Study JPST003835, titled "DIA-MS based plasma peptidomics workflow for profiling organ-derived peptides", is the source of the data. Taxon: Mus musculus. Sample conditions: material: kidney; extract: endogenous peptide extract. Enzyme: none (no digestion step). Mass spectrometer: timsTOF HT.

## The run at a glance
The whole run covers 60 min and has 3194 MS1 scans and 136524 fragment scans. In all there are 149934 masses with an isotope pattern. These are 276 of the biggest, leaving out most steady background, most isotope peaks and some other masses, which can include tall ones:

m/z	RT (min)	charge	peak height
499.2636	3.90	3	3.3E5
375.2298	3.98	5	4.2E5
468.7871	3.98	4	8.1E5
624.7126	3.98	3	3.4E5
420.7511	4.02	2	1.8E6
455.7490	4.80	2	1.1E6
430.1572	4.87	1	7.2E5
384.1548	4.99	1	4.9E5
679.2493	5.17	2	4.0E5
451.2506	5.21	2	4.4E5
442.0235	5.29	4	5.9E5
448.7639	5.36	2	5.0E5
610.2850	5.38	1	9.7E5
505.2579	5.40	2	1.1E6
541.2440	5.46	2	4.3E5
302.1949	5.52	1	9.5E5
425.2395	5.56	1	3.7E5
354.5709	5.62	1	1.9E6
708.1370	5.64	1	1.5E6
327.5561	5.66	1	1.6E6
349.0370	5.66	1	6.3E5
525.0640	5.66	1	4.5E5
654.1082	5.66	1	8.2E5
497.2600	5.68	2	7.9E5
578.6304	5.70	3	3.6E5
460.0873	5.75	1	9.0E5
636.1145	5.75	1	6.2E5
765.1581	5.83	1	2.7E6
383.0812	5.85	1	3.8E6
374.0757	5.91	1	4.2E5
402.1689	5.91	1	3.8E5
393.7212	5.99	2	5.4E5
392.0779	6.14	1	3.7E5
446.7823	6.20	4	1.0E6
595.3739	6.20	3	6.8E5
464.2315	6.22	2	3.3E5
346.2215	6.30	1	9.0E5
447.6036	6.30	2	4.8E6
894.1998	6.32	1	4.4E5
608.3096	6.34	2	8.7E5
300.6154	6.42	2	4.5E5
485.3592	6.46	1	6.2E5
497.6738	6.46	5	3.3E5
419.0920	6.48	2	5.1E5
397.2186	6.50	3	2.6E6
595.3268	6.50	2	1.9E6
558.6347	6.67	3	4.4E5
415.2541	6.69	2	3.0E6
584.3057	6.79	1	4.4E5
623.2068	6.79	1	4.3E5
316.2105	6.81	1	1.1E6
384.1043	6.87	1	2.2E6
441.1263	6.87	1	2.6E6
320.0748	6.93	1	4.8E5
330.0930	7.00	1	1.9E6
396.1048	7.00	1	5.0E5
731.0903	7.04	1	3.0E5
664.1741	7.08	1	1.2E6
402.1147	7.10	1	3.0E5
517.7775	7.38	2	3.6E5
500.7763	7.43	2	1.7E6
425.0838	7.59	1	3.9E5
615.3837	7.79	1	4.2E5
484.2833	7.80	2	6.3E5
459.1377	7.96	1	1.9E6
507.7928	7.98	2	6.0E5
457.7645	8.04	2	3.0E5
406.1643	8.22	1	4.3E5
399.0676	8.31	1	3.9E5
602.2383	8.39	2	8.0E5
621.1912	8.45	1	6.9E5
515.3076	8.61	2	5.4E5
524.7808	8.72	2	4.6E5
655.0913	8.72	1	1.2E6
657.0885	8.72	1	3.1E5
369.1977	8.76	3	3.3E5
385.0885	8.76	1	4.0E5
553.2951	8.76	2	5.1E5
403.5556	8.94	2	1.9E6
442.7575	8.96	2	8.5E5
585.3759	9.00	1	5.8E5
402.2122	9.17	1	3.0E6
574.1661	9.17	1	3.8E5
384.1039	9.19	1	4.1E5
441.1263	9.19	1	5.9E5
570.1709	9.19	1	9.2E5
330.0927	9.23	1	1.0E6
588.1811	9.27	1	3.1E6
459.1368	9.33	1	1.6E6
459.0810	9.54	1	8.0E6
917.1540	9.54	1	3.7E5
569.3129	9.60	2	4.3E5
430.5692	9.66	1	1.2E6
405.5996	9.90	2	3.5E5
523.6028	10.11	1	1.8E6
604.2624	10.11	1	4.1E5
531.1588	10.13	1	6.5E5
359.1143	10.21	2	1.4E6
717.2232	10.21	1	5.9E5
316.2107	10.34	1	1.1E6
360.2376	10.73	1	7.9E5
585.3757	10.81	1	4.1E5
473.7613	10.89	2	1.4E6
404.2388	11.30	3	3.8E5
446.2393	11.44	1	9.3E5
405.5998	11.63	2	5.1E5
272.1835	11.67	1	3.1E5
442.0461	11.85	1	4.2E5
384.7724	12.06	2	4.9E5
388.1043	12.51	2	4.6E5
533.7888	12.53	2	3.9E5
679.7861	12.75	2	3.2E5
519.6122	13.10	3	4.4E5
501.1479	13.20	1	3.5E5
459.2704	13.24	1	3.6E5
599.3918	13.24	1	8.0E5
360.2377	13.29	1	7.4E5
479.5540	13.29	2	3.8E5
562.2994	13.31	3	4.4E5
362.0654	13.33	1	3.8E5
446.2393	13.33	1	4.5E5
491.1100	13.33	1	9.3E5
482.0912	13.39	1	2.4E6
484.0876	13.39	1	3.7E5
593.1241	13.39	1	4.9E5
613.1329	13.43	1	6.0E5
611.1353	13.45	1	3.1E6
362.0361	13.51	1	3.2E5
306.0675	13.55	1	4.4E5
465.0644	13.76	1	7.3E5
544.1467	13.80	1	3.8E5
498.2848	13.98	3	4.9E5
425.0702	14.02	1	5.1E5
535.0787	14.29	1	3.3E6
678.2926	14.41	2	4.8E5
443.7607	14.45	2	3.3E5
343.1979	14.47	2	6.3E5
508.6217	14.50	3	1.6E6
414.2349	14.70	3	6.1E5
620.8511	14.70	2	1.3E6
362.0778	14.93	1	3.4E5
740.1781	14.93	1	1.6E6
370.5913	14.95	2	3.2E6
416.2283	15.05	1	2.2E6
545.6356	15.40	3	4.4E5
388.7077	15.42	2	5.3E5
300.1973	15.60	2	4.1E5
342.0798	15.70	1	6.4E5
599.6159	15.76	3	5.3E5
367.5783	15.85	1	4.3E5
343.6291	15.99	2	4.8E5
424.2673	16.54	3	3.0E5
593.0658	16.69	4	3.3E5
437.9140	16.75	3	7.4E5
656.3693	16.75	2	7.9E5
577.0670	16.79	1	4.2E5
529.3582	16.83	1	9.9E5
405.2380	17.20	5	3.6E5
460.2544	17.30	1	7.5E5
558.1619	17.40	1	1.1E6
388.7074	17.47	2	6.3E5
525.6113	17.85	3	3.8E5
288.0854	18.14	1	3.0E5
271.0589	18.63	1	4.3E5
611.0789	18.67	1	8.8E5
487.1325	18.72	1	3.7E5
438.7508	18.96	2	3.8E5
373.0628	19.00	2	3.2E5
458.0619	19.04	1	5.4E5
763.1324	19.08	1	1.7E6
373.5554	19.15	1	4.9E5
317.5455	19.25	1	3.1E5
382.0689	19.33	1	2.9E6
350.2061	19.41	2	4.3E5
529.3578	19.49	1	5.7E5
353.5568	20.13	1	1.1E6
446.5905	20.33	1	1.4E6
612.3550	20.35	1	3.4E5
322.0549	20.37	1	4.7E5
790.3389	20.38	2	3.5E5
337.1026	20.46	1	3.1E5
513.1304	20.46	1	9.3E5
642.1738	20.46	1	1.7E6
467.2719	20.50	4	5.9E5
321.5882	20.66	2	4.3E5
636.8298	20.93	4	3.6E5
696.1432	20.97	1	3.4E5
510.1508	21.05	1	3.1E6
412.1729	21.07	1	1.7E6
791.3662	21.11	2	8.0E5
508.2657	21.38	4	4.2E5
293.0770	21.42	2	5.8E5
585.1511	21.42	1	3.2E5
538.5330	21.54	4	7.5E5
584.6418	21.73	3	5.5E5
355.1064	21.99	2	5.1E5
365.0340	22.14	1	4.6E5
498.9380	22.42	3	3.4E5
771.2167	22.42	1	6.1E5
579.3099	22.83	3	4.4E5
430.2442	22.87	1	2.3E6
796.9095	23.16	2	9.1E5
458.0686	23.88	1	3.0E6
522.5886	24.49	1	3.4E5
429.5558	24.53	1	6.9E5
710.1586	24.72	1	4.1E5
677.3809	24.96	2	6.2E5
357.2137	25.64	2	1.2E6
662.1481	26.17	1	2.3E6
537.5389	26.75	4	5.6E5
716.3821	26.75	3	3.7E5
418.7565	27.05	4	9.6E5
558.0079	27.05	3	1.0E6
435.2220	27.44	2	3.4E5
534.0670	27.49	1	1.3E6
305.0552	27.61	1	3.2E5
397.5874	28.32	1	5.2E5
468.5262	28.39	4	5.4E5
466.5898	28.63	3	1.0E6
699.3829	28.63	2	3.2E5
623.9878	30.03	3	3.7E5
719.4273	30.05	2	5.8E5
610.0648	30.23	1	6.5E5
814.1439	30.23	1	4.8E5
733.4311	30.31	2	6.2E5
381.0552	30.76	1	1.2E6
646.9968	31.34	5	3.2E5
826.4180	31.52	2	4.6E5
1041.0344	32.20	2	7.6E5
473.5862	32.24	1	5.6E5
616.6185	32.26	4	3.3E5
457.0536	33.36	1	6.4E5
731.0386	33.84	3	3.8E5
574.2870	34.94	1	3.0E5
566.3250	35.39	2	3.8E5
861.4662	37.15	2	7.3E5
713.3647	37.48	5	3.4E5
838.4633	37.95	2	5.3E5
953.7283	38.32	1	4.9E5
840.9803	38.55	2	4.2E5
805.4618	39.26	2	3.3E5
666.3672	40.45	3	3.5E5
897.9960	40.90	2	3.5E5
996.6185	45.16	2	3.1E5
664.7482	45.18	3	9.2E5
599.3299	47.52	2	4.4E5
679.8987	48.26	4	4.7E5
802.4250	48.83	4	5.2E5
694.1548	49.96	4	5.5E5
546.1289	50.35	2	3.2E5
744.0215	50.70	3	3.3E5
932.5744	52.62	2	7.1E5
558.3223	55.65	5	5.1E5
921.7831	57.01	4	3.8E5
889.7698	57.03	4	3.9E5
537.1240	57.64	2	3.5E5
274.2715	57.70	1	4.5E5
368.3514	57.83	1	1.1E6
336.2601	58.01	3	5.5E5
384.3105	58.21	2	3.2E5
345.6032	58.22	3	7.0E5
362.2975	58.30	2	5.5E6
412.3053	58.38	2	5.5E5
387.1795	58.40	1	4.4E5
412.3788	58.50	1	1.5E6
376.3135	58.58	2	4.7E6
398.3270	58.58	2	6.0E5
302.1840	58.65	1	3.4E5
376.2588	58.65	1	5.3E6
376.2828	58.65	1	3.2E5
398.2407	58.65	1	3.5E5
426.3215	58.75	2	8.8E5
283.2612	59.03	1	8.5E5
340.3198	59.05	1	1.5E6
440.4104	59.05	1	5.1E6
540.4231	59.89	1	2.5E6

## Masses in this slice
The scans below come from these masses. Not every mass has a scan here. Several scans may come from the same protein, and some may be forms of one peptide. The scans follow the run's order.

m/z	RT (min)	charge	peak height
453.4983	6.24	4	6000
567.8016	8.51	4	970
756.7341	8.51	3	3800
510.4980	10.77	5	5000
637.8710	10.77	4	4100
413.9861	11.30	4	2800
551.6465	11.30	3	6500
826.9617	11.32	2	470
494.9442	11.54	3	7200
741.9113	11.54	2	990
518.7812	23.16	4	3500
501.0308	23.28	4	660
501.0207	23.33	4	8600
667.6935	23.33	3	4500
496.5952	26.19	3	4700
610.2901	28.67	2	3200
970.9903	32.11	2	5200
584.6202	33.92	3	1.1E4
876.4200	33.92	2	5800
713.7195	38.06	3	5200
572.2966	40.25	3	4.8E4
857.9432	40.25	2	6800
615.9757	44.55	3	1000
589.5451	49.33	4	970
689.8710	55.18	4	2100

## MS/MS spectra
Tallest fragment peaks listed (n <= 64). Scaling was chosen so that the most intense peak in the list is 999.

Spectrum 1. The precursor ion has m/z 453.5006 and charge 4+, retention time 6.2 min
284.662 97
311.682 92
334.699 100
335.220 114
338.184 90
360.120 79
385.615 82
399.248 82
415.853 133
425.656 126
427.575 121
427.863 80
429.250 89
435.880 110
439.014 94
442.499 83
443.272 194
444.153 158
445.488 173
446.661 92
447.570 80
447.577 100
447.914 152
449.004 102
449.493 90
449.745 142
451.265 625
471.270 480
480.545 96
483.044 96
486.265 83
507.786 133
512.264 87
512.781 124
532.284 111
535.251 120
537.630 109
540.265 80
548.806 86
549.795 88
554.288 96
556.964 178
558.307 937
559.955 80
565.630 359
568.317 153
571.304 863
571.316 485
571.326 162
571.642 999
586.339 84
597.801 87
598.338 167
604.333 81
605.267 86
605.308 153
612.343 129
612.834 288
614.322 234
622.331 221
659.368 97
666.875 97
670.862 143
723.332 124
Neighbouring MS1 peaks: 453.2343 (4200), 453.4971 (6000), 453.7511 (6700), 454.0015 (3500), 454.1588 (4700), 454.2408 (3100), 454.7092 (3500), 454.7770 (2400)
Peaks accounted for:
ion	m/z
b_5 2+	284.662
y_2	338.184
a_4	443.272
y_11 3+	447.577
y_11 3+ 13C	447.914
parent-H2O 4+	449.004
y_3	451.265
b_4	471.270
y_8 2+	507.786
b_9 2+	512.781
y_13 3+	537.630
y_9-NH3 2+	549.795
y_9 2+	558.307
b_5	568.317
y_14 3+	571.304
y_14 3+ 13C	571.642
parent 3+	604.333
b_11 2+	612.343
y_10 2+	622.331
y_5	659.368
y_11 2+	670.862
Best candidate: VTRNPQTARQAHLYR (confidence 0.99)

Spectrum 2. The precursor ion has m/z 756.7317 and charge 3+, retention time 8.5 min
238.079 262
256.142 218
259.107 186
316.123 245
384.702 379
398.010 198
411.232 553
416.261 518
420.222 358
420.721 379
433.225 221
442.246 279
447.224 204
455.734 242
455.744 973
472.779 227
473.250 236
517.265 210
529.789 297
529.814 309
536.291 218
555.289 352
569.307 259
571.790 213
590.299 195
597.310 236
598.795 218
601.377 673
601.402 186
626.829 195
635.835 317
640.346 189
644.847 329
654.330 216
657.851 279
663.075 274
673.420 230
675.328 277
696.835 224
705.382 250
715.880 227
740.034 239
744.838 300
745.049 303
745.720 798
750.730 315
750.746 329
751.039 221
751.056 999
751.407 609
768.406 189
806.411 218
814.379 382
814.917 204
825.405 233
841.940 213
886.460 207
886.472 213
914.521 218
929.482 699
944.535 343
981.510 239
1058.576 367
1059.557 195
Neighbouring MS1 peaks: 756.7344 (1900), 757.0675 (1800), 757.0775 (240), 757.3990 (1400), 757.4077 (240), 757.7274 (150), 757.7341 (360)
Peaks accounted for:
ion	m/z
internal NSN	316.123
b_9 2+	384.702
b_5	411.232
y_3	416.261
b_10 2+	420.222
b_10 2+ 13C	420.721
b_11-NH3 2+	447.224
b_11 2+	455.744
y_10 2+	529.789
b_13 2+	555.289
b_7	569.307
y_11-NH3 2+	571.790
b_14-NH3 2+	597.310
y_5	601.377
y_12-NH3 2+	635.835
b_8	640.346
b_15-NH3 2+	654.330
parent-H2O 3+	750.730
parent-NH3 3+	751.056
b_9	768.406
y_16-NH3 2+	806.411
y_16 2+	814.917
b_19-H2O 2+	825.405
y_17-NH3 2+	841.940
y_19 2+	929.482
y_9	944.535
b_12	981.510
y_10	1058.576
Best candidate: GPGAKSAAQAAAQTNSNAAGKQLR (confidence 0.99)

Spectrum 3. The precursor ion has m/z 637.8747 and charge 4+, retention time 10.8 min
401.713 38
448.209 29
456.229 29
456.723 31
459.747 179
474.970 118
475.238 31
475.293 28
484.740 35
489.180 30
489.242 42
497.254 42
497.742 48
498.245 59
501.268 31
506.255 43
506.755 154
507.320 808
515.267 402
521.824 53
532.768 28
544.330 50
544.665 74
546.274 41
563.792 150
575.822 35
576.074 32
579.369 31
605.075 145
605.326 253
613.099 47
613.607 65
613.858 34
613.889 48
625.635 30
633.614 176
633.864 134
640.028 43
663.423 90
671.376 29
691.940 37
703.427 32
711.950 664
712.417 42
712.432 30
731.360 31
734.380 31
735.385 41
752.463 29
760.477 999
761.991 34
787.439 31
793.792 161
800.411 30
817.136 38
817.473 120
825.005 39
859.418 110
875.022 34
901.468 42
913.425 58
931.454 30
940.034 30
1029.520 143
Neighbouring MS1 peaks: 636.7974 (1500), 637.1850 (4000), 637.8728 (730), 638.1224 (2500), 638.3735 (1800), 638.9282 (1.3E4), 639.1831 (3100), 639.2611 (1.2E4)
Peaks accounted for:
ion	m/z
y_13 3+	474.970
internal DKKE	501.268
b_9-H2O 2+	506.255
b_9-NH3 2+	506.755
y_14 3+	507.320
b_9 2+	515.267
y_9 2+	521.824
b_10 2+	563.792
y_11 2+	613.889
parent-NH3 4+	633.614
parent-NH3 4+ 13C	633.864
y_12 2+	663.423
b_6	671.376
y_13 2+	711.950
y_19 3+	712.417
y_14 2+	760.477
b_7	800.411
y_22 3+	817.136
y_16 2+	875.022
b_8	901.468
b_9	1029.520
Best candidate: VADKKEETQPPVALKKEGIRRVG (confidence 0.90)

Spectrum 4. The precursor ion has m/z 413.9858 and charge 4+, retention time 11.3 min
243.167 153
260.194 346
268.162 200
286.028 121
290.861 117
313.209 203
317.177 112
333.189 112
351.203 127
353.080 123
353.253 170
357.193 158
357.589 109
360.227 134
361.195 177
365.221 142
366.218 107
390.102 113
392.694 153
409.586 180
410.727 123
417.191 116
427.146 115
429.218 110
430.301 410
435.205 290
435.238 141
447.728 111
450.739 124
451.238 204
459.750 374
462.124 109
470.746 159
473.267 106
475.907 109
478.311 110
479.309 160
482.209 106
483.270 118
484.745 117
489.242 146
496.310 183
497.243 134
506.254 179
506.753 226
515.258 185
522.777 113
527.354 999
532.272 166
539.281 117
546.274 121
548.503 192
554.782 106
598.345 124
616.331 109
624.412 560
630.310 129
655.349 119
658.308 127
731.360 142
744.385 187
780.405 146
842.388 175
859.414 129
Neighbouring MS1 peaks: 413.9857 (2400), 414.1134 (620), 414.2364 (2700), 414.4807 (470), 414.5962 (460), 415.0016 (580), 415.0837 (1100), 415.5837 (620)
Peaks accounted for:
ion	m/z
y_2-NH3	243.167
y_2	260.194
y_4	430.301
b_8 2+	451.238
y_9-NH3 2+	483.270
b_9-H2O 2+	506.254
b_9-NH3 2+	506.753
b_9 2+	515.258
y_5	527.354
b_10-H2O 2+	554.782
y_6	624.412
Best candidate: VADKKEETQPPVALK (confidence 0.90)

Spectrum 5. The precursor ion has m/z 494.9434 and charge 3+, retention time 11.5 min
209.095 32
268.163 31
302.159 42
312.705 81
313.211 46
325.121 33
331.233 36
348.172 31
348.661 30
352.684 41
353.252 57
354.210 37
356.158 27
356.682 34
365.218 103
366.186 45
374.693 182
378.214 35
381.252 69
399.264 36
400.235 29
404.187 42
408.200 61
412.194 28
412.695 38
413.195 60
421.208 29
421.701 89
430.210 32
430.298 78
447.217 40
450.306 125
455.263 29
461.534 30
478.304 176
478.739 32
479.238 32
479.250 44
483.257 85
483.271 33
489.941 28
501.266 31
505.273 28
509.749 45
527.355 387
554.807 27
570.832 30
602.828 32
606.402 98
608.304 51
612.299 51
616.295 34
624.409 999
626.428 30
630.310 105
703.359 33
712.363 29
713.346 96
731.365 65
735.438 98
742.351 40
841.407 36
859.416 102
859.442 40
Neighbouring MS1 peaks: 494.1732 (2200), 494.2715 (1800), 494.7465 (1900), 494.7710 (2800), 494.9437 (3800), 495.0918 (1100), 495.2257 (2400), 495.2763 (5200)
Against scan 4, the neutral mass is about 170.11 Da lighter. Recurring here: that scan's y_4, y_5 and y_6. Moved by the same mass, divided by the ion's charge: scan 4's b_8 2+ to 366.186 (b_6 2+ here), b_9 2+ to 430.210 (b_7 2+ here).
Peaks accounted for:
ion	m/z
internal PVA	268.163
y_6 2+	312.705
y_3	331.233
b_3-H2O	354.210
internal PPVA	365.218
b_6 2+	366.186
internal PVAL	381.252
b_7-H2O 2+	421.208
b_7-NH3 2+	421.701
b_7 2+	430.210
y_4	430.298
internal PPVAL	478.304
b_8 2+	478.739
b_8 2+ 13C	479.238
b_4-H2O	483.257
y_9-NH3 2+	483.271
b_4	501.266
y_5	527.355
b_5-H2O	612.299
y_6	624.409
b_5	630.310
a_6	703.359
b_6-H2O	713.346
b_6	731.365
y_7-NH3	735.438
b_7-H2O	841.407
b_7	859.416
Best candidate: DKKEETQPPVALK (confidence 0.99)

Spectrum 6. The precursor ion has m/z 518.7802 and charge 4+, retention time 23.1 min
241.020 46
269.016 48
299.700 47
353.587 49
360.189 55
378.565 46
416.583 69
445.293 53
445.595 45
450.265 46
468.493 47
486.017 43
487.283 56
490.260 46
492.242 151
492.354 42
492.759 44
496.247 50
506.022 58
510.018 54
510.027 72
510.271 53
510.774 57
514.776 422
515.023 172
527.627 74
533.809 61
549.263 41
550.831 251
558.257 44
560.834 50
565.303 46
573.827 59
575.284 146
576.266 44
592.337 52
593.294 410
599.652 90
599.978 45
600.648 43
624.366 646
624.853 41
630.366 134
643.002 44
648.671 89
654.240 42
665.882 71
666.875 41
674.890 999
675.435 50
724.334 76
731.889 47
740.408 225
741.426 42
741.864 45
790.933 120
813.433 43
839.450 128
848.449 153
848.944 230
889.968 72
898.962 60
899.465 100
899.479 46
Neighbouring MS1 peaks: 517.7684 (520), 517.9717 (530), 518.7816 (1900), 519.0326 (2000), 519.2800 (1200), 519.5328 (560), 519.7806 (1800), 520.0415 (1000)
Peaks accounted for:
ion	m/z
b_3-NH3	360.189
y_10 3+	416.583
y_11 3+	450.265
b_4	492.242
b_12 3+	496.247
y_13 3+	527.627
y_9 2+	550.831
a_5	565.303
b_5-H2O	575.284
b_5-NH3	576.266
b_5	593.294
y_15 3+	599.652
y_10 2+	624.366
y_16 3+	648.671
y_11-H2O 2+	665.882
y_11 2+	674.890
b_6	724.334
y_12-NH3 2+	731.889
y_12 2+	740.408
y_13 2+	790.933
y_14-H2O 2+	839.450
y_14 2+	848.449
y_14 2+ 13C	848.944
y_15-H2O 2+	889.968
y_15 2+	898.962
y_15 2+ 13C	899.465
Best candidate: KFTDTMTFKERTRNLLA (confidence 0.99)

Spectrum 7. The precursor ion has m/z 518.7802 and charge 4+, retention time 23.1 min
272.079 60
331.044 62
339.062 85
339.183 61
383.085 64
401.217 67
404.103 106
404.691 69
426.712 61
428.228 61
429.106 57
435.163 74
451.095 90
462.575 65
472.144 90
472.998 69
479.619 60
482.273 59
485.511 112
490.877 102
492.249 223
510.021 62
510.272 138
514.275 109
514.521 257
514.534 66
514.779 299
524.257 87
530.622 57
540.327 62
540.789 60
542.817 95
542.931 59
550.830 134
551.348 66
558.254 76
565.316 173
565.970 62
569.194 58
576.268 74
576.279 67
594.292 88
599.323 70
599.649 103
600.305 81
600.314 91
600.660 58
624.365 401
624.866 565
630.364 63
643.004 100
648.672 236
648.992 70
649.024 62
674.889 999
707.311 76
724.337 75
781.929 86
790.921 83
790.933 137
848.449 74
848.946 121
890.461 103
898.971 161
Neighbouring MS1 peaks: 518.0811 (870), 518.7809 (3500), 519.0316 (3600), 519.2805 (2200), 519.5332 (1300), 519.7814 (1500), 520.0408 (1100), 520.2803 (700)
Same precursor as scan 6 and at about the same time. The peaks in common include scan 6's y_9 2+, y_10 2+, y_11 2+, y_13 2+, y_14 2+, y_15 2+, y_15 3+ and y_16 3+.
Peaks accounted for:
ion	m/z
b_4	492.249
parent-H2O 4+	514.275
parent-NH3 4+	514.521
y_9 2+	550.830
y_14 3+	565.970
b_5-NH3	576.268
y_15 3+	599.649
y_10 2+	624.365
y_10 2+ 13C	624.866
y_16 3+	648.672
y_11 2+	674.889
b_6-NH3	707.311
b_6	724.337
y_13-H2O 2+	781.929
y_13 2+	790.933
y_14 2+	848.449
y_14 2+ 13C	848.946
y_15-NH3 2+	890.461
y_15 2+	898.971
Best candidate: KFTDTMTFKERTRNLLA (confidence 0.99)

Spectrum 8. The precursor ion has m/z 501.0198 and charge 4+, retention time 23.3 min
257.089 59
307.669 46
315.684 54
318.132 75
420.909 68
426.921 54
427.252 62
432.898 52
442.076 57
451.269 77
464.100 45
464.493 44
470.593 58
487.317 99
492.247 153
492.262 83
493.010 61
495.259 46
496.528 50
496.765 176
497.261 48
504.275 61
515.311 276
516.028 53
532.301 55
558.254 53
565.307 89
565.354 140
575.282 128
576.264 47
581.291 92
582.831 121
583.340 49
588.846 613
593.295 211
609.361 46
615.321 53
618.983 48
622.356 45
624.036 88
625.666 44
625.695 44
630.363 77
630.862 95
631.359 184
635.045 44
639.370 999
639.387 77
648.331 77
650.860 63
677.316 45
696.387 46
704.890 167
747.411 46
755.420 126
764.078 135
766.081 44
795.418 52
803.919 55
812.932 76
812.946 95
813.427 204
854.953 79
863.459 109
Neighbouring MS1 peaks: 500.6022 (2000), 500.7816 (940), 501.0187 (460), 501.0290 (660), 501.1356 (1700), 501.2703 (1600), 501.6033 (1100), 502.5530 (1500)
Relative to scan 6, this peptide measures about 71.04 Da lighter. The peaks in common include that scan's b_4 and b_5. Shifted by that mass, divided by the ion's charge: that scan's y_9 2+ to 515.311 (y_8 2+ here), y_10 2+ to 588.846 (y_9 2+ here), y_11 2+ to 639.370 (y_10 2+ here), y_12 2+ to 704.890 (y_11 2+ here), y_13 2+ to 755.420 (y_12 2+ here).
Peaks accounted for:
ion	m/z
internal TDT	318.132
y_7 2+	451.269
b_4	492.247
parent-NH3 4+	496.765
y_8 2+	515.311
b_5-H2O	575.282
b_5-NH3	576.264
y_9 2+	588.846
b_5	593.295
y_10-H2O 2+	630.363
y_10-NH3 2+	630.862
y_10 2+	639.370
y_11-NH3 2+	696.387
y_11 2+	704.890
y_12 2+	755.420
y_13-H2O 2+	803.919
y_13 2+	812.932
y_14-NH3 2+	854.953
y_14 2+	863.459
Best candidate: KFTDTMTFKERTRNLL (confidence 0.99)

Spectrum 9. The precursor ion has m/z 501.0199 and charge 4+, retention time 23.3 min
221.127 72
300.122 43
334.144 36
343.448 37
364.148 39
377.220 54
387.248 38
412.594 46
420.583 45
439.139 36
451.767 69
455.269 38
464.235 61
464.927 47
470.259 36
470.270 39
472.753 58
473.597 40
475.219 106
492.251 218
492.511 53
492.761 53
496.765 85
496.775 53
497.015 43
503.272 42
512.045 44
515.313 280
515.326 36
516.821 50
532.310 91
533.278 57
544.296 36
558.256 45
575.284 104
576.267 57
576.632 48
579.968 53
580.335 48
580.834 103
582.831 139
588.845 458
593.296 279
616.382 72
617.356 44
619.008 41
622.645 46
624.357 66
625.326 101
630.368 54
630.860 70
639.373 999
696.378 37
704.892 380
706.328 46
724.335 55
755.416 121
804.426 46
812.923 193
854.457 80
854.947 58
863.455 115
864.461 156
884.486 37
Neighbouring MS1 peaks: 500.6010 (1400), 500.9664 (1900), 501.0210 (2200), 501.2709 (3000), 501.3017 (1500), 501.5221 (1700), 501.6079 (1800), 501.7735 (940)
The same precursor as scan 8 and at about the same time. Shared peaks include scan 8's b_5, y_8 2+, y_9 2+, y_10 2+, y_11 2+, y_12 2+, y_13 2+ and y_14 2+.
Peaks accounted for:
ion	m/z
internal TMT	334.144
internal FTD	364.148
b_3	377.220
y_11 3+	470.259
b_4-NH3	475.219
b_4	492.251
parent-NH3 4+	496.765
parent-NH3 4+ 13C	497.015
y_8 2+	515.313
y_4	515.326
b_5-H2O	575.284
b_5-NH3	576.267
y_9-NH3 2+	580.335
y_9 2+	588.845
b_5	593.296
y_5	616.382
y_10-H2O 2+	630.368
y_10-NH3 2+	630.860
y_10 2+	639.373
y_11-NH3 2+	696.378
y_11 2+	704.892
b_6-H2O	706.328
b_6	724.335
y_12 2+	755.416
y_13-NH3 2+	804.426
y_13 2+	812.923
y_14-H2O 2+	854.457
y_14-NH3 2+	854.947
y_14 2+	863.455
y_7-NH3	884.486
Best candidate: KFTDTMTFKERTRNLL (confidence 0.99)

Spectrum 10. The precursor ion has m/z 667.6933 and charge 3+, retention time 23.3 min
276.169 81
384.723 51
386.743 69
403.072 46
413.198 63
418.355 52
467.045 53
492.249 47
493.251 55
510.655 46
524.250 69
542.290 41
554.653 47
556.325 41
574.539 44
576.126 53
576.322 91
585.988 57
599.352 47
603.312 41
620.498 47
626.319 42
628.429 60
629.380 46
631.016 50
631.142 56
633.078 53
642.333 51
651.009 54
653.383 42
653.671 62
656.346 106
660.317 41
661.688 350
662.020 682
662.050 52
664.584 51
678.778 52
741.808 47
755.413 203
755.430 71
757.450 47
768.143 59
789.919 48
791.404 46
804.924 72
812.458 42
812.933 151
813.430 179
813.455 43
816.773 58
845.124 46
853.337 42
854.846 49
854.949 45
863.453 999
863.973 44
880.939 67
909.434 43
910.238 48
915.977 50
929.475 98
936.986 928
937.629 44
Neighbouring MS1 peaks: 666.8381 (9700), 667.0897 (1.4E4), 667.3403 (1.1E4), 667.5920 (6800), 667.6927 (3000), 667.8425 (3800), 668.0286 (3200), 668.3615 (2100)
The same neutral mass as scan 9, in a different charge state and at about the same time. Recurring here: scan 9's b_4, y_12 2+, y_13 2+ and y_14 2+.
Peaks accounted for:
ion	m/z
b_2	276.169
y_6 2+	386.743
b_7 2+	413.198
b_4	492.249
y_13 3+	542.290
y_5-NH3	599.352
parent-H2O 3+	661.688
parent-NH3 3+	662.020
y_12 2+	755.413
y_13 2+	812.933
y_13 2+ 13C	813.430
y_14-NH3 2+	854.949
y_14 2+	863.453
y_15 2+	936.986
Best candidate: KFTDTMTFKERTRNLL (confidence 0.90)

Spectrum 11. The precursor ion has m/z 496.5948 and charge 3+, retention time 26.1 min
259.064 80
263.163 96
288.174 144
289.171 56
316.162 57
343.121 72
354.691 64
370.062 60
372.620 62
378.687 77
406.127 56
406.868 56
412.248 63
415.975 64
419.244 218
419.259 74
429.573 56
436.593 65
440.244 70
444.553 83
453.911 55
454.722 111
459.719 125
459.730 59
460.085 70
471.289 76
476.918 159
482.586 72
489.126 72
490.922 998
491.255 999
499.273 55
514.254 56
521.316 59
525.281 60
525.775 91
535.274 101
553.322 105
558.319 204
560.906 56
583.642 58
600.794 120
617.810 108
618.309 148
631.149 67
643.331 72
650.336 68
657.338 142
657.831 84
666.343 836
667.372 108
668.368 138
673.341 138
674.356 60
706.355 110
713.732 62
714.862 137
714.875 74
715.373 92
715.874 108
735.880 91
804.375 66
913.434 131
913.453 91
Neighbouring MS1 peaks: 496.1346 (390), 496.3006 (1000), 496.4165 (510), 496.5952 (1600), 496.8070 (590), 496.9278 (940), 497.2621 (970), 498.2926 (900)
Peaks accounted for:
ion	m/z
y_4 2+	288.174
a_3	412.248
y_3	419.244
b_3	440.244
y_7-NH3 2+	459.719
parent-NH3 3+	490.922
parent-NH3 3+ 13C	491.255
b_8 2+	535.274
b_4	553.322
y_4-NH3	558.319
b_9 2+	600.794
y_9 2+	617.810
y_9 2+ 13C	618.309
b_5-NH3	650.336
b_10 2+	657.338
y_10-NH3 2+	657.831
y_10 2+	666.343
b_5	667.372
y_5-NH3	673.341
y_6-NH3	804.375
b_7	913.434
Best candidate: RPWLNMDRMLR (confidence 0.99)

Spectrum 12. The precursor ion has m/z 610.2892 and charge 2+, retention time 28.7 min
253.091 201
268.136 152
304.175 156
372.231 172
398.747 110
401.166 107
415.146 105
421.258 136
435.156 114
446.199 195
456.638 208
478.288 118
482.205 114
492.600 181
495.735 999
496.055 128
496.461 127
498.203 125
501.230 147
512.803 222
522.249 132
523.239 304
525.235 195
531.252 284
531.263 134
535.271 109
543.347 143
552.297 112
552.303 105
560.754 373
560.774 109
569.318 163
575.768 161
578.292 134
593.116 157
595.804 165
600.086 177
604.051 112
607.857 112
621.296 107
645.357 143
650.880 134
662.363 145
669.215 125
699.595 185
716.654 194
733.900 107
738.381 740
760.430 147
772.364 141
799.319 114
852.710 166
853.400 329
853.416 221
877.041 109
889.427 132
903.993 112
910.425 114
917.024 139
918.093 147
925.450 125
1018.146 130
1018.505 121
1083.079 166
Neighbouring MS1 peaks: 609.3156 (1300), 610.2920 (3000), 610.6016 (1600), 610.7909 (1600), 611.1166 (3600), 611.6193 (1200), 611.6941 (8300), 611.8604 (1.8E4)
Peaks accounted for:
ion	m/z
y_3	421.258
b_5	482.205
y_7 2+	495.735
y_8-H2O 2+	522.249
y_8 2+	531.252
y_4-NH3	535.271
y_4	552.297
internal WMFR	621.296
y_5	738.381
b_7	799.319
y_6	853.400
Best candidate: ASAHDWMFRV (confidence 0.99)

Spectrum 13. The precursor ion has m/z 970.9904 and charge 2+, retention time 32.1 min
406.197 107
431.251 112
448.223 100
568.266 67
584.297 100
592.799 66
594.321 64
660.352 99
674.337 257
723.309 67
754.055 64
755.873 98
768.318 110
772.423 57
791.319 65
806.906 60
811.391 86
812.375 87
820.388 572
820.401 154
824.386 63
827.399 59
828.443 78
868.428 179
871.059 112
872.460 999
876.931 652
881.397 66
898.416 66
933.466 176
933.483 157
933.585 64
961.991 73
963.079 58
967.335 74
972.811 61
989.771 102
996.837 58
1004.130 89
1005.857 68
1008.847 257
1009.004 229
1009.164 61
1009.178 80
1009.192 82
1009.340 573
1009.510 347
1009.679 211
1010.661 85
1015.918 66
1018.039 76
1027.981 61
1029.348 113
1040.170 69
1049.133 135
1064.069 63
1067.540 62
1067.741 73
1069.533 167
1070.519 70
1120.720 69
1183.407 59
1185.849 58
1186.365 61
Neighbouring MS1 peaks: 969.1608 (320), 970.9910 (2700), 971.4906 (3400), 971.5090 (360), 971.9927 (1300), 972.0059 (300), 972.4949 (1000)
Peaks accounted for:
ion	m/z
internal YEL	406.197
y_4	431.251
b_12-NH3 2+	584.297
b_12 2+	592.799
y_5	594.321
b_13 2+	674.337
b_14 2+	755.873
internal PTNYYE	768.318
b_15-H2O 2+	811.391
b_15 2+	820.388
b_16-NH3 2+	868.428
b_9	872.460
b_16 2+	876.931
b_17 2+	933.466
parent-H2O 2+	961.991
y_9	1069.533
Best candidate: TAATGQRSVPTNYYELLG (confidence 0.90)

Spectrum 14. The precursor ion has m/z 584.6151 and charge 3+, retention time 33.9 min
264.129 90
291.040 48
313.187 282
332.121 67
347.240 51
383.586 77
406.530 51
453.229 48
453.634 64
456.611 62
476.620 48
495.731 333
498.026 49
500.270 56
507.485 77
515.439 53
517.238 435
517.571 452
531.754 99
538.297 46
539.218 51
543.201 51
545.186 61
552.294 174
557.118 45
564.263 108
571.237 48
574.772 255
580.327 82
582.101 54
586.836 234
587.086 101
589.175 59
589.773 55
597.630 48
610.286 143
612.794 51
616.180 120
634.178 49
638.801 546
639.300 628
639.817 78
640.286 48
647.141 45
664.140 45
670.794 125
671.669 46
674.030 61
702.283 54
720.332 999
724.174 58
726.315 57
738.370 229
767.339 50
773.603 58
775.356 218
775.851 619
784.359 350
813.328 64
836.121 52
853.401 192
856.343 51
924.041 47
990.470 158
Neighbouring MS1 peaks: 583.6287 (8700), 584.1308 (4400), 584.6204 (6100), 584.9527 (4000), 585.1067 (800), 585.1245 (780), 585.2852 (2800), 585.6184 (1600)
Against scan 12, this peptide measures about 532.26 Da heavier. Shared peaks include scan 12's y_4, y_5, y_6 and y_7 2+.
Peaks accounted for:
ion	m/z
b_3	313.187
y_7 2+	495.731
y_4	552.294
y_9 2+	574.772
y_10 2+	610.286
y_11 2+	638.801
y_11 2+ 13C	639.300
y_12 2+	720.332
y_5	738.370
y_13-H2O 2+	775.356
y_13-NH3 2+	775.851
y_13 2+	784.359
y_6	853.401
y_7	990.470
Best candidate: AIQYGASAHDWMFRV (confidence 0.99)

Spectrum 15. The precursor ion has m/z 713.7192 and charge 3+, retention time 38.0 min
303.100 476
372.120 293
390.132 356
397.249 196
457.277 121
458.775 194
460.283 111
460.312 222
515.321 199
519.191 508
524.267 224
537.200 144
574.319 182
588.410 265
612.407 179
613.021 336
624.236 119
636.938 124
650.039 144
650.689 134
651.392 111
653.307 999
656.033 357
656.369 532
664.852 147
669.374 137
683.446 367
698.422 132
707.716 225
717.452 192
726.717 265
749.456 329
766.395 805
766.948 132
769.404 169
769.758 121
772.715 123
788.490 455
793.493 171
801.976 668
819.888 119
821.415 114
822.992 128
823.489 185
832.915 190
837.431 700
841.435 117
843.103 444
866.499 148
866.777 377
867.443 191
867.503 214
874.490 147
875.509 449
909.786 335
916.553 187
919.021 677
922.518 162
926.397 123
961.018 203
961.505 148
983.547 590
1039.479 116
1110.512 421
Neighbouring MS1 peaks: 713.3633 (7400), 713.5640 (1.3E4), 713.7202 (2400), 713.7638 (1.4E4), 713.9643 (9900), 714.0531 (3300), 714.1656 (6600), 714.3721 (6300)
Peaks accounted for:
ion	m/z
b_2	303.100
b_3-H2O	372.120
b_3	390.132
internal AEKK	457.277
y_8 2+	458.775
y_4	460.312
y_9 2+	515.321
b_4-H2O	519.191
b_4	537.200
y_5	588.410
y_17 3+	613.021
b_5	624.236
y_18 3+	656.033
y_18 3+ 13C	656.369
parent-H2O 3+	707.716
y_6	717.452
y_14-H2O 2+	749.456
y_7	788.490
y_15 2+	801.976
y_16-H2O 2+	866.499
y_16 2+	875.509
y_8	916.553
y_17 2+	919.021
b_8	926.397
b_17 2+	961.018
y_18 2+	983.547
b_9	1039.479
b_10	1110.512
Best candidate: [Acetyl]-MESFSSKSLALQAEKKLLS (confidence 0.99)

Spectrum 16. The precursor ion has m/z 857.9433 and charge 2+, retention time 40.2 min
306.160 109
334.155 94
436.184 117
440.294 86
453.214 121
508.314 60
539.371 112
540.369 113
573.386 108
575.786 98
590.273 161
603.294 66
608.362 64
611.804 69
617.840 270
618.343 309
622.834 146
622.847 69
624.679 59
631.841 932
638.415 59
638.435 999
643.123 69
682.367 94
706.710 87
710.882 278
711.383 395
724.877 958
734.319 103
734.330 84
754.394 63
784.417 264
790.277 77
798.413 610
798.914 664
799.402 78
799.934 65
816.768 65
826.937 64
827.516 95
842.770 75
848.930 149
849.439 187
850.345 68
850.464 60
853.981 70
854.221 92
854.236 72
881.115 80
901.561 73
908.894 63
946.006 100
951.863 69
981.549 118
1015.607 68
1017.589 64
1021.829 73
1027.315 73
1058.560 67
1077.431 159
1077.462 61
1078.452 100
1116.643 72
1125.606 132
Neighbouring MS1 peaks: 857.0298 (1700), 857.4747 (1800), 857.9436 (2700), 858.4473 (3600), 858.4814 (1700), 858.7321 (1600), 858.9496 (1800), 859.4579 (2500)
Peaks accounted for:
ion	m/z
internal WF-CO	306.160
internal WF	334.155
b_4	440.294
y_3	453.214
b_5	539.371
y_4	590.273
b_12-H2O 2+	622.834
b_12 2+	631.841
b_6	638.435
b_13 2+	724.877
y_6	734.330
b_14 2+	798.413
b_14 2+ 13C	798.914
parent-H2O 2+	848.930
parent-NH3 2+	849.439
b_9	981.549
y_9	1077.431
b_11	1125.606
Best candidate: GRLLVVPMDGSHWFT (confidence 0.99)

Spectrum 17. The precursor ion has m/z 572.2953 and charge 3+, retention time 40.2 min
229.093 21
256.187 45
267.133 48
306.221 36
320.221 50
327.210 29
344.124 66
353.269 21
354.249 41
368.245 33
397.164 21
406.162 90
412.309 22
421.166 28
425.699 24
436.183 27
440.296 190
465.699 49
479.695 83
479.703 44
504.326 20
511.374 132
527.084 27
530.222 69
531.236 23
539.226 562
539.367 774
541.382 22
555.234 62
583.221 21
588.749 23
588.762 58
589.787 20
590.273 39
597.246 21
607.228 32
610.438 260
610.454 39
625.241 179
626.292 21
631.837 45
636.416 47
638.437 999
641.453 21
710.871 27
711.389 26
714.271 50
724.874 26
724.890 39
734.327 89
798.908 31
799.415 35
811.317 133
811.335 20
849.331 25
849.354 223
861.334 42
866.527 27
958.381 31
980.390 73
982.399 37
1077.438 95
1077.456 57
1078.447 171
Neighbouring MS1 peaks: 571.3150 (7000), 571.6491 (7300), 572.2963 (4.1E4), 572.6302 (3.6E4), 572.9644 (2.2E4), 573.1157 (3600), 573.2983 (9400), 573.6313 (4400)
The same neutral mass as scan 16, at another charge and at about the same time. Recurring here: that scan's b_4, b_5, b_6, b_12 2+, b_13 2+, y_4, y_6 and y_9.
Peaks accounted for:
ion	m/z
y_2	267.133
b_3	327.210
b_7 2+	368.245
b_4	440.296
a_5	511.374
y_9-H2O 2+	530.222
y_9 2+	539.226
b_5	539.367
y_10 2+	588.762
y_4	590.273
a_6	610.438
internal PMDGSH	625.241
b_12 2+	631.837
b_6	638.437
b_13 2+	724.874
y_6	734.327
y_7	849.354
b_8	866.527
y_8	980.390
y_9	1077.438
Best candidate: GRLLVVPMDGSHWFT (confidence 0.99)

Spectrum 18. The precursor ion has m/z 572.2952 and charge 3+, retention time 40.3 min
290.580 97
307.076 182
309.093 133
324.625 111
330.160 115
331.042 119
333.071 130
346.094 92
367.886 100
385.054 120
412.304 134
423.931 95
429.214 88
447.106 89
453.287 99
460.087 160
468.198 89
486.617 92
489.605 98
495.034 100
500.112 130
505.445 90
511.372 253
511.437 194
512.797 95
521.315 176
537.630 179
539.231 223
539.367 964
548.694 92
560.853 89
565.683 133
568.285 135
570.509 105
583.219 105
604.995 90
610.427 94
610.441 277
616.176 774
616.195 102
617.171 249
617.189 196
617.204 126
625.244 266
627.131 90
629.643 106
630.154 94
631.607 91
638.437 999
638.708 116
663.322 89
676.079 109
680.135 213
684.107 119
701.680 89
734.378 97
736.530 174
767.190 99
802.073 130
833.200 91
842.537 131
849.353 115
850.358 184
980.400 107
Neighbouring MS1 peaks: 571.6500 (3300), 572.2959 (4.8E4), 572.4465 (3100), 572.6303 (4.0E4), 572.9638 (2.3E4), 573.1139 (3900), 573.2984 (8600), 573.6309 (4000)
The same precursor as scan 17 and at about the same time. Shared peaks include scan 17's b_5, b_6, y_7, y_8 and y_9 2+.
Peaks accounted for:
ion	m/z
internal GSHW	468.198
a_5	511.372
y_9 2+	539.231
b_5	539.367
a_6	610.441
internal PMDGSH	625.244
b_6	638.437
y_7	849.353
y_8	980.400
Best candidate: GRLLVVPMDGSHWFT (confidence 0.90)

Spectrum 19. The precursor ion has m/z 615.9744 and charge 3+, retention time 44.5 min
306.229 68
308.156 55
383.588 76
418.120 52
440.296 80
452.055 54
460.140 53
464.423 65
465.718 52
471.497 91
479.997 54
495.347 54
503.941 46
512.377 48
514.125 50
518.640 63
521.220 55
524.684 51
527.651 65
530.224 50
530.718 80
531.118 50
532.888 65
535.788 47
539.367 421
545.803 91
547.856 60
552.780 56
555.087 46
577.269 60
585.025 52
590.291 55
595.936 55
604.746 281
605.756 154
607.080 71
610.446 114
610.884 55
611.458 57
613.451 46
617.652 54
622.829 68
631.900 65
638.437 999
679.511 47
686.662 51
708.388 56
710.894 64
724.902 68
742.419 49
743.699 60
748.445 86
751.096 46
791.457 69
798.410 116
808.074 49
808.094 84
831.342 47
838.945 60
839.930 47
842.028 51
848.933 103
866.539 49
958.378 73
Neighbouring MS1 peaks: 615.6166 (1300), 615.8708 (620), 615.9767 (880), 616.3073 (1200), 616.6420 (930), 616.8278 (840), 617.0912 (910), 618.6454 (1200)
Against scan 16, the neutral mass is about 131.03 Da heavier. Shared peaks include scan 16's b_4, b_5, b_6 and b_14 2+.
Peaks accounted for:
ion	m/z
b_4	440.296
b_5	539.367
y_10 2+	604.746
b_12-H2O 2+	622.829
b_6	638.437
b_14 2+	798.410
b_15-H2O 2+	839.930
b_15 2+	848.933
Best candidate: GRLLVVPMDGSHWFTM (confidence 0.90)

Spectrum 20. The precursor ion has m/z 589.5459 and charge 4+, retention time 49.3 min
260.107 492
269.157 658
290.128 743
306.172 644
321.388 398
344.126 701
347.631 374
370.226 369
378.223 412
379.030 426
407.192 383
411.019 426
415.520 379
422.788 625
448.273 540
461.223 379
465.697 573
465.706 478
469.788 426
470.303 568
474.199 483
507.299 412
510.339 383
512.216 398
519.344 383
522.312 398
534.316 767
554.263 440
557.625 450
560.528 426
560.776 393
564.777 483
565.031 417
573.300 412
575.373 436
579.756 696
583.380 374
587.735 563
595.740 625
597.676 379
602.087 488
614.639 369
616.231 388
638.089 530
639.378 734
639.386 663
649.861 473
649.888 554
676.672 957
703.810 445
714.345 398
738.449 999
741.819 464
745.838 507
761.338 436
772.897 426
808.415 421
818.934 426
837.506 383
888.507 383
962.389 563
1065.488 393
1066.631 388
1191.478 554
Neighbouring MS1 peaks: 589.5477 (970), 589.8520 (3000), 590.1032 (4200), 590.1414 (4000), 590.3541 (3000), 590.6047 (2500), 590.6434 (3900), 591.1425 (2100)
Peaks accounted for:
ion	m/z
y_2	269.157
y_8 2+	469.788
y_4	510.339
y_19 4+	564.777
y_19 4+ 13C	565.031
b_10 2+	579.756
y_5	639.386
y_11 2+	649.861
y_17 3+	676.672
y_6	738.449
y_7	837.506
y_9	1066.631
Best candidate: VPMDGSHWFTMQTVVEKLLH (confidence 0.99)

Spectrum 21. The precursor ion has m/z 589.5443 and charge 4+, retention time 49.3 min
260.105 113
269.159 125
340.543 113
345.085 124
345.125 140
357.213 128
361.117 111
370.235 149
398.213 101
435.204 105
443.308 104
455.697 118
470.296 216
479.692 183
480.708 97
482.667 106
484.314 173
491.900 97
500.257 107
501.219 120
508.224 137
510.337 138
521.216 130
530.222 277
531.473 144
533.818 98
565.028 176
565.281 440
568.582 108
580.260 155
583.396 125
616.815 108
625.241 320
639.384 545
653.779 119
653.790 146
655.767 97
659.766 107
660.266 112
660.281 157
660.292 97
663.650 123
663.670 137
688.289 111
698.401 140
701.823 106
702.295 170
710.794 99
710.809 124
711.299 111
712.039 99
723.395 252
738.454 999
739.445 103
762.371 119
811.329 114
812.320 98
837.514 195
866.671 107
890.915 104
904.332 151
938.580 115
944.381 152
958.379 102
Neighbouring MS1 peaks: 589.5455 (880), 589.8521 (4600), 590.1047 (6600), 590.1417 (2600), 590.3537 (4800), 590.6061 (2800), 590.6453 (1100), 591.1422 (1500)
Same precursor as scan 20 and at about the same time. Recurring here: scan 20's y_2, y_4, y_5, y_6 and y_7.
Peaks accounted for:
ion	m/z
y_2	269.159
internal VEK	357.213
internal WFT	435.204
b_8 2+	455.697
internal VEKL	470.296
internal EKLL	484.314
internal FTMQ	508.224
y_4	510.337
y_9 2+	533.818
internal PMDGSH	625.241
y_5	639.384
y_12 2+	723.395
y_6	738.454
y_7	837.514
y_8	938.580
Best candidate: VPMDGSHWFTMQTVVEKLLH (confidence 0.90)

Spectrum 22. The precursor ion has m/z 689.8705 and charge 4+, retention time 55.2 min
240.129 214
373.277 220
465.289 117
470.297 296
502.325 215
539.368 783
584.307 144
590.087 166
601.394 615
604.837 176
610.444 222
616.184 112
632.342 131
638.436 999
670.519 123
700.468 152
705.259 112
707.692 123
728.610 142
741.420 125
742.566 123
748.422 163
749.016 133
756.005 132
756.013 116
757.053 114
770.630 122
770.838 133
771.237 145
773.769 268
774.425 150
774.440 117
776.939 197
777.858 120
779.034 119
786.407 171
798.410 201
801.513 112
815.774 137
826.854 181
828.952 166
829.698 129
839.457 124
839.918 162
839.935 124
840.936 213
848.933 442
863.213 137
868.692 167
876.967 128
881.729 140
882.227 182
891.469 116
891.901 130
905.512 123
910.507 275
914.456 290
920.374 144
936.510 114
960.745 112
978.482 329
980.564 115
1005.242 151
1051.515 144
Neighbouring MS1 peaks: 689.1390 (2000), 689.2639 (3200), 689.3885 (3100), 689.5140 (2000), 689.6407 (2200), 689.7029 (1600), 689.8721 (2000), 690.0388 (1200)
Against scan 19, the neutral mass is about 910.55 Da heavier. Recurring here: that scan's b_5, b_6, b_14 2+ and b_15 2+.
Peaks accounted for:
ion	m/z
y_3	373.277
y_8 2+	465.289
internal VEKL	470.297
y_4	502.325
b_5	539.368
y_5	601.394
a_6	610.444
b_6	638.436
y_6	700.468
b_14 2+	798.410
y_7	801.513
b_15-H2O 2+	839.935
b_15 2+	848.933
b_16 2+	914.456
b_17 2+	978.482
y_18-NH3 2+	1051.515
Best candidate: GRLLVVPMDGSHWFTMQTVVEKLL (confidence 0.90)

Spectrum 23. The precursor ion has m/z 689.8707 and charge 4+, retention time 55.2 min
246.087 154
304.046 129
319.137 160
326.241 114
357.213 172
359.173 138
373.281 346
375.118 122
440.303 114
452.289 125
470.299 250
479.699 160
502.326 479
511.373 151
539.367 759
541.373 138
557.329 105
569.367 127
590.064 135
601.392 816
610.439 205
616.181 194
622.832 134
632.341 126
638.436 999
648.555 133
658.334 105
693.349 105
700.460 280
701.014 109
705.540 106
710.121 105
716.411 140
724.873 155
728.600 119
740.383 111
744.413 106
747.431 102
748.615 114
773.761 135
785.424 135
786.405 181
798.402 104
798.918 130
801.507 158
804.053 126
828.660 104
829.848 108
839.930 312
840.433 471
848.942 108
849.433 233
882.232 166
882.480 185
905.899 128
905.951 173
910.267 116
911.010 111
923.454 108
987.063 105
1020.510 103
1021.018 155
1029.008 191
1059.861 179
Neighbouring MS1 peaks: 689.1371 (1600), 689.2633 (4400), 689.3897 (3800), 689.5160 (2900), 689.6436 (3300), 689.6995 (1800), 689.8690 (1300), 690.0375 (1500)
Same precursor as scan 22 and at about the same time. The peaks in common include that scan's b_6, b_14 2+, b_15 2+, y_3, y_4, y_5, y_6 and y_7.
Peaks accounted for:
ion	m/z
internal LLV	326.241
internal VEK	357.213
y_3	373.281
b_4	440.303
internal VEKL	470.299
y_4	502.326
a_5	511.373
b_5	539.367
y_5	601.392
a_6	610.439
b_12-H2O 2+	622.832
b_6	638.436
y_6	700.460
b_13 2+	724.873
b_14 2+	798.402
y_7	801.507
b_15-H2O 2+	839.930
b_15-NH3 2+	840.433
b_15 2+	848.942
b_16-NH3 2+	905.951
b_18 2+	1029.008
Best candidate: GRLLVVPMDGSHWFTMQTVVEKLL (confidence 0.90)

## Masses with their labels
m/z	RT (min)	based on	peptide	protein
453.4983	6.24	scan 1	VTRNPQTARQAHLYR	Pkm
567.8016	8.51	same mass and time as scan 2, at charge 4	GPGAKSAAQAAAQTNSNAAGKQLR	Serbp1
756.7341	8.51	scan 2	GPGAKSAAQAAAQTNSNAAGKQLR	Serbp1
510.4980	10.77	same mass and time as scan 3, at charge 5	VADKKEETQPPVALKKEGIRRVG	Serbp1
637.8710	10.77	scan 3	VADKKEETQPPVALKKEGIRRVG	Serbp1
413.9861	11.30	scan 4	VADKKEETQPPVALK	Serbp1
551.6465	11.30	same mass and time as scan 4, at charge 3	VADKKEETQPPVALK	Serbp1
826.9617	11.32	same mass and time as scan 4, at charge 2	VADKKEETQPPVALK	Serbp1
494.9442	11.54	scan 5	DKKEETQPPVALK	Serbp1
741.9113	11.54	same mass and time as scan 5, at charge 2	DKKEETQPPVALK	Serbp1
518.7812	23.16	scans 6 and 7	KFTDTMTFKERTRNLLA	Ugt1a7
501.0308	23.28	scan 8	KFTDTMTFKERTRNLL	Ugt1a7
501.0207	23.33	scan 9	KFTDTMTFKERTRNLL	Ugt1a7
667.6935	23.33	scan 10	KFTDTMTFKERTRNLL	Ugt1a7
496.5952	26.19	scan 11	RPWLNMDRMLR	Bcat2
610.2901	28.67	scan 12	ASAHDWMFRV	Bcat2
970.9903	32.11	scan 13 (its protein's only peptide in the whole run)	TAATGQRSVPTNYYELLG	Dnajc4 (rests on one peptide)
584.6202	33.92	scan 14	AIQYGASAHDWMFRV	Bcat2
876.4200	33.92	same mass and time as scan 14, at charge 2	AIQYGASAHDWMFRV	Bcat2
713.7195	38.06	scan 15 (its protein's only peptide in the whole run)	[Acetyl]-MESFSSKSLALQAEKKLLS	Tnfaip8l2 (rests on one peptide)
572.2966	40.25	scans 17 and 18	GRLLVVPMDGSHWFT	Ugt1a7 (or a close relative)
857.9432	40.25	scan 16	GRLLVVPMDGSHWFT	Ugt1a7 (or a close relative)
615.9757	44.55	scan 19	GRLLVVPMDGSHWFTM	Ugt1a7 (or a close relative)
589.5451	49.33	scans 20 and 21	VPMDGSHWFTMQTVVEKLLH	Ugt1a7
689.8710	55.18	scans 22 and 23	GRLLVVPMDGSHWFTMQTVVEKLL	Ugt1a7

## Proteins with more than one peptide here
- Scans 2, 3, 4 and 5: 4 peptides of SERPINE1 mRNA-binding protein 1 (Serbp1, Q9CY58). These scans cover residues 48-71 and 88-110 of its 407 residues.
- Scans 6, 7, 8, 9, 10, 16, 17, 18, 19, 20, 21, 22 and 23: 6 peptides of UDP-glucuronosyltransferase 1A7 (Ugt1a7, Q6ZQM8). These scans cover residues 26-50 and 197-213 of its 531 residues. 2 of the peptides could also come from a close relative.
- Scans 11, 12 and 14: 3 peptides of Branched-chain-amino-acid aminotransferase, mitochondrial (Bcat2, O35855). These scans cover residues 120-130 and 379-393 of its 393 residues.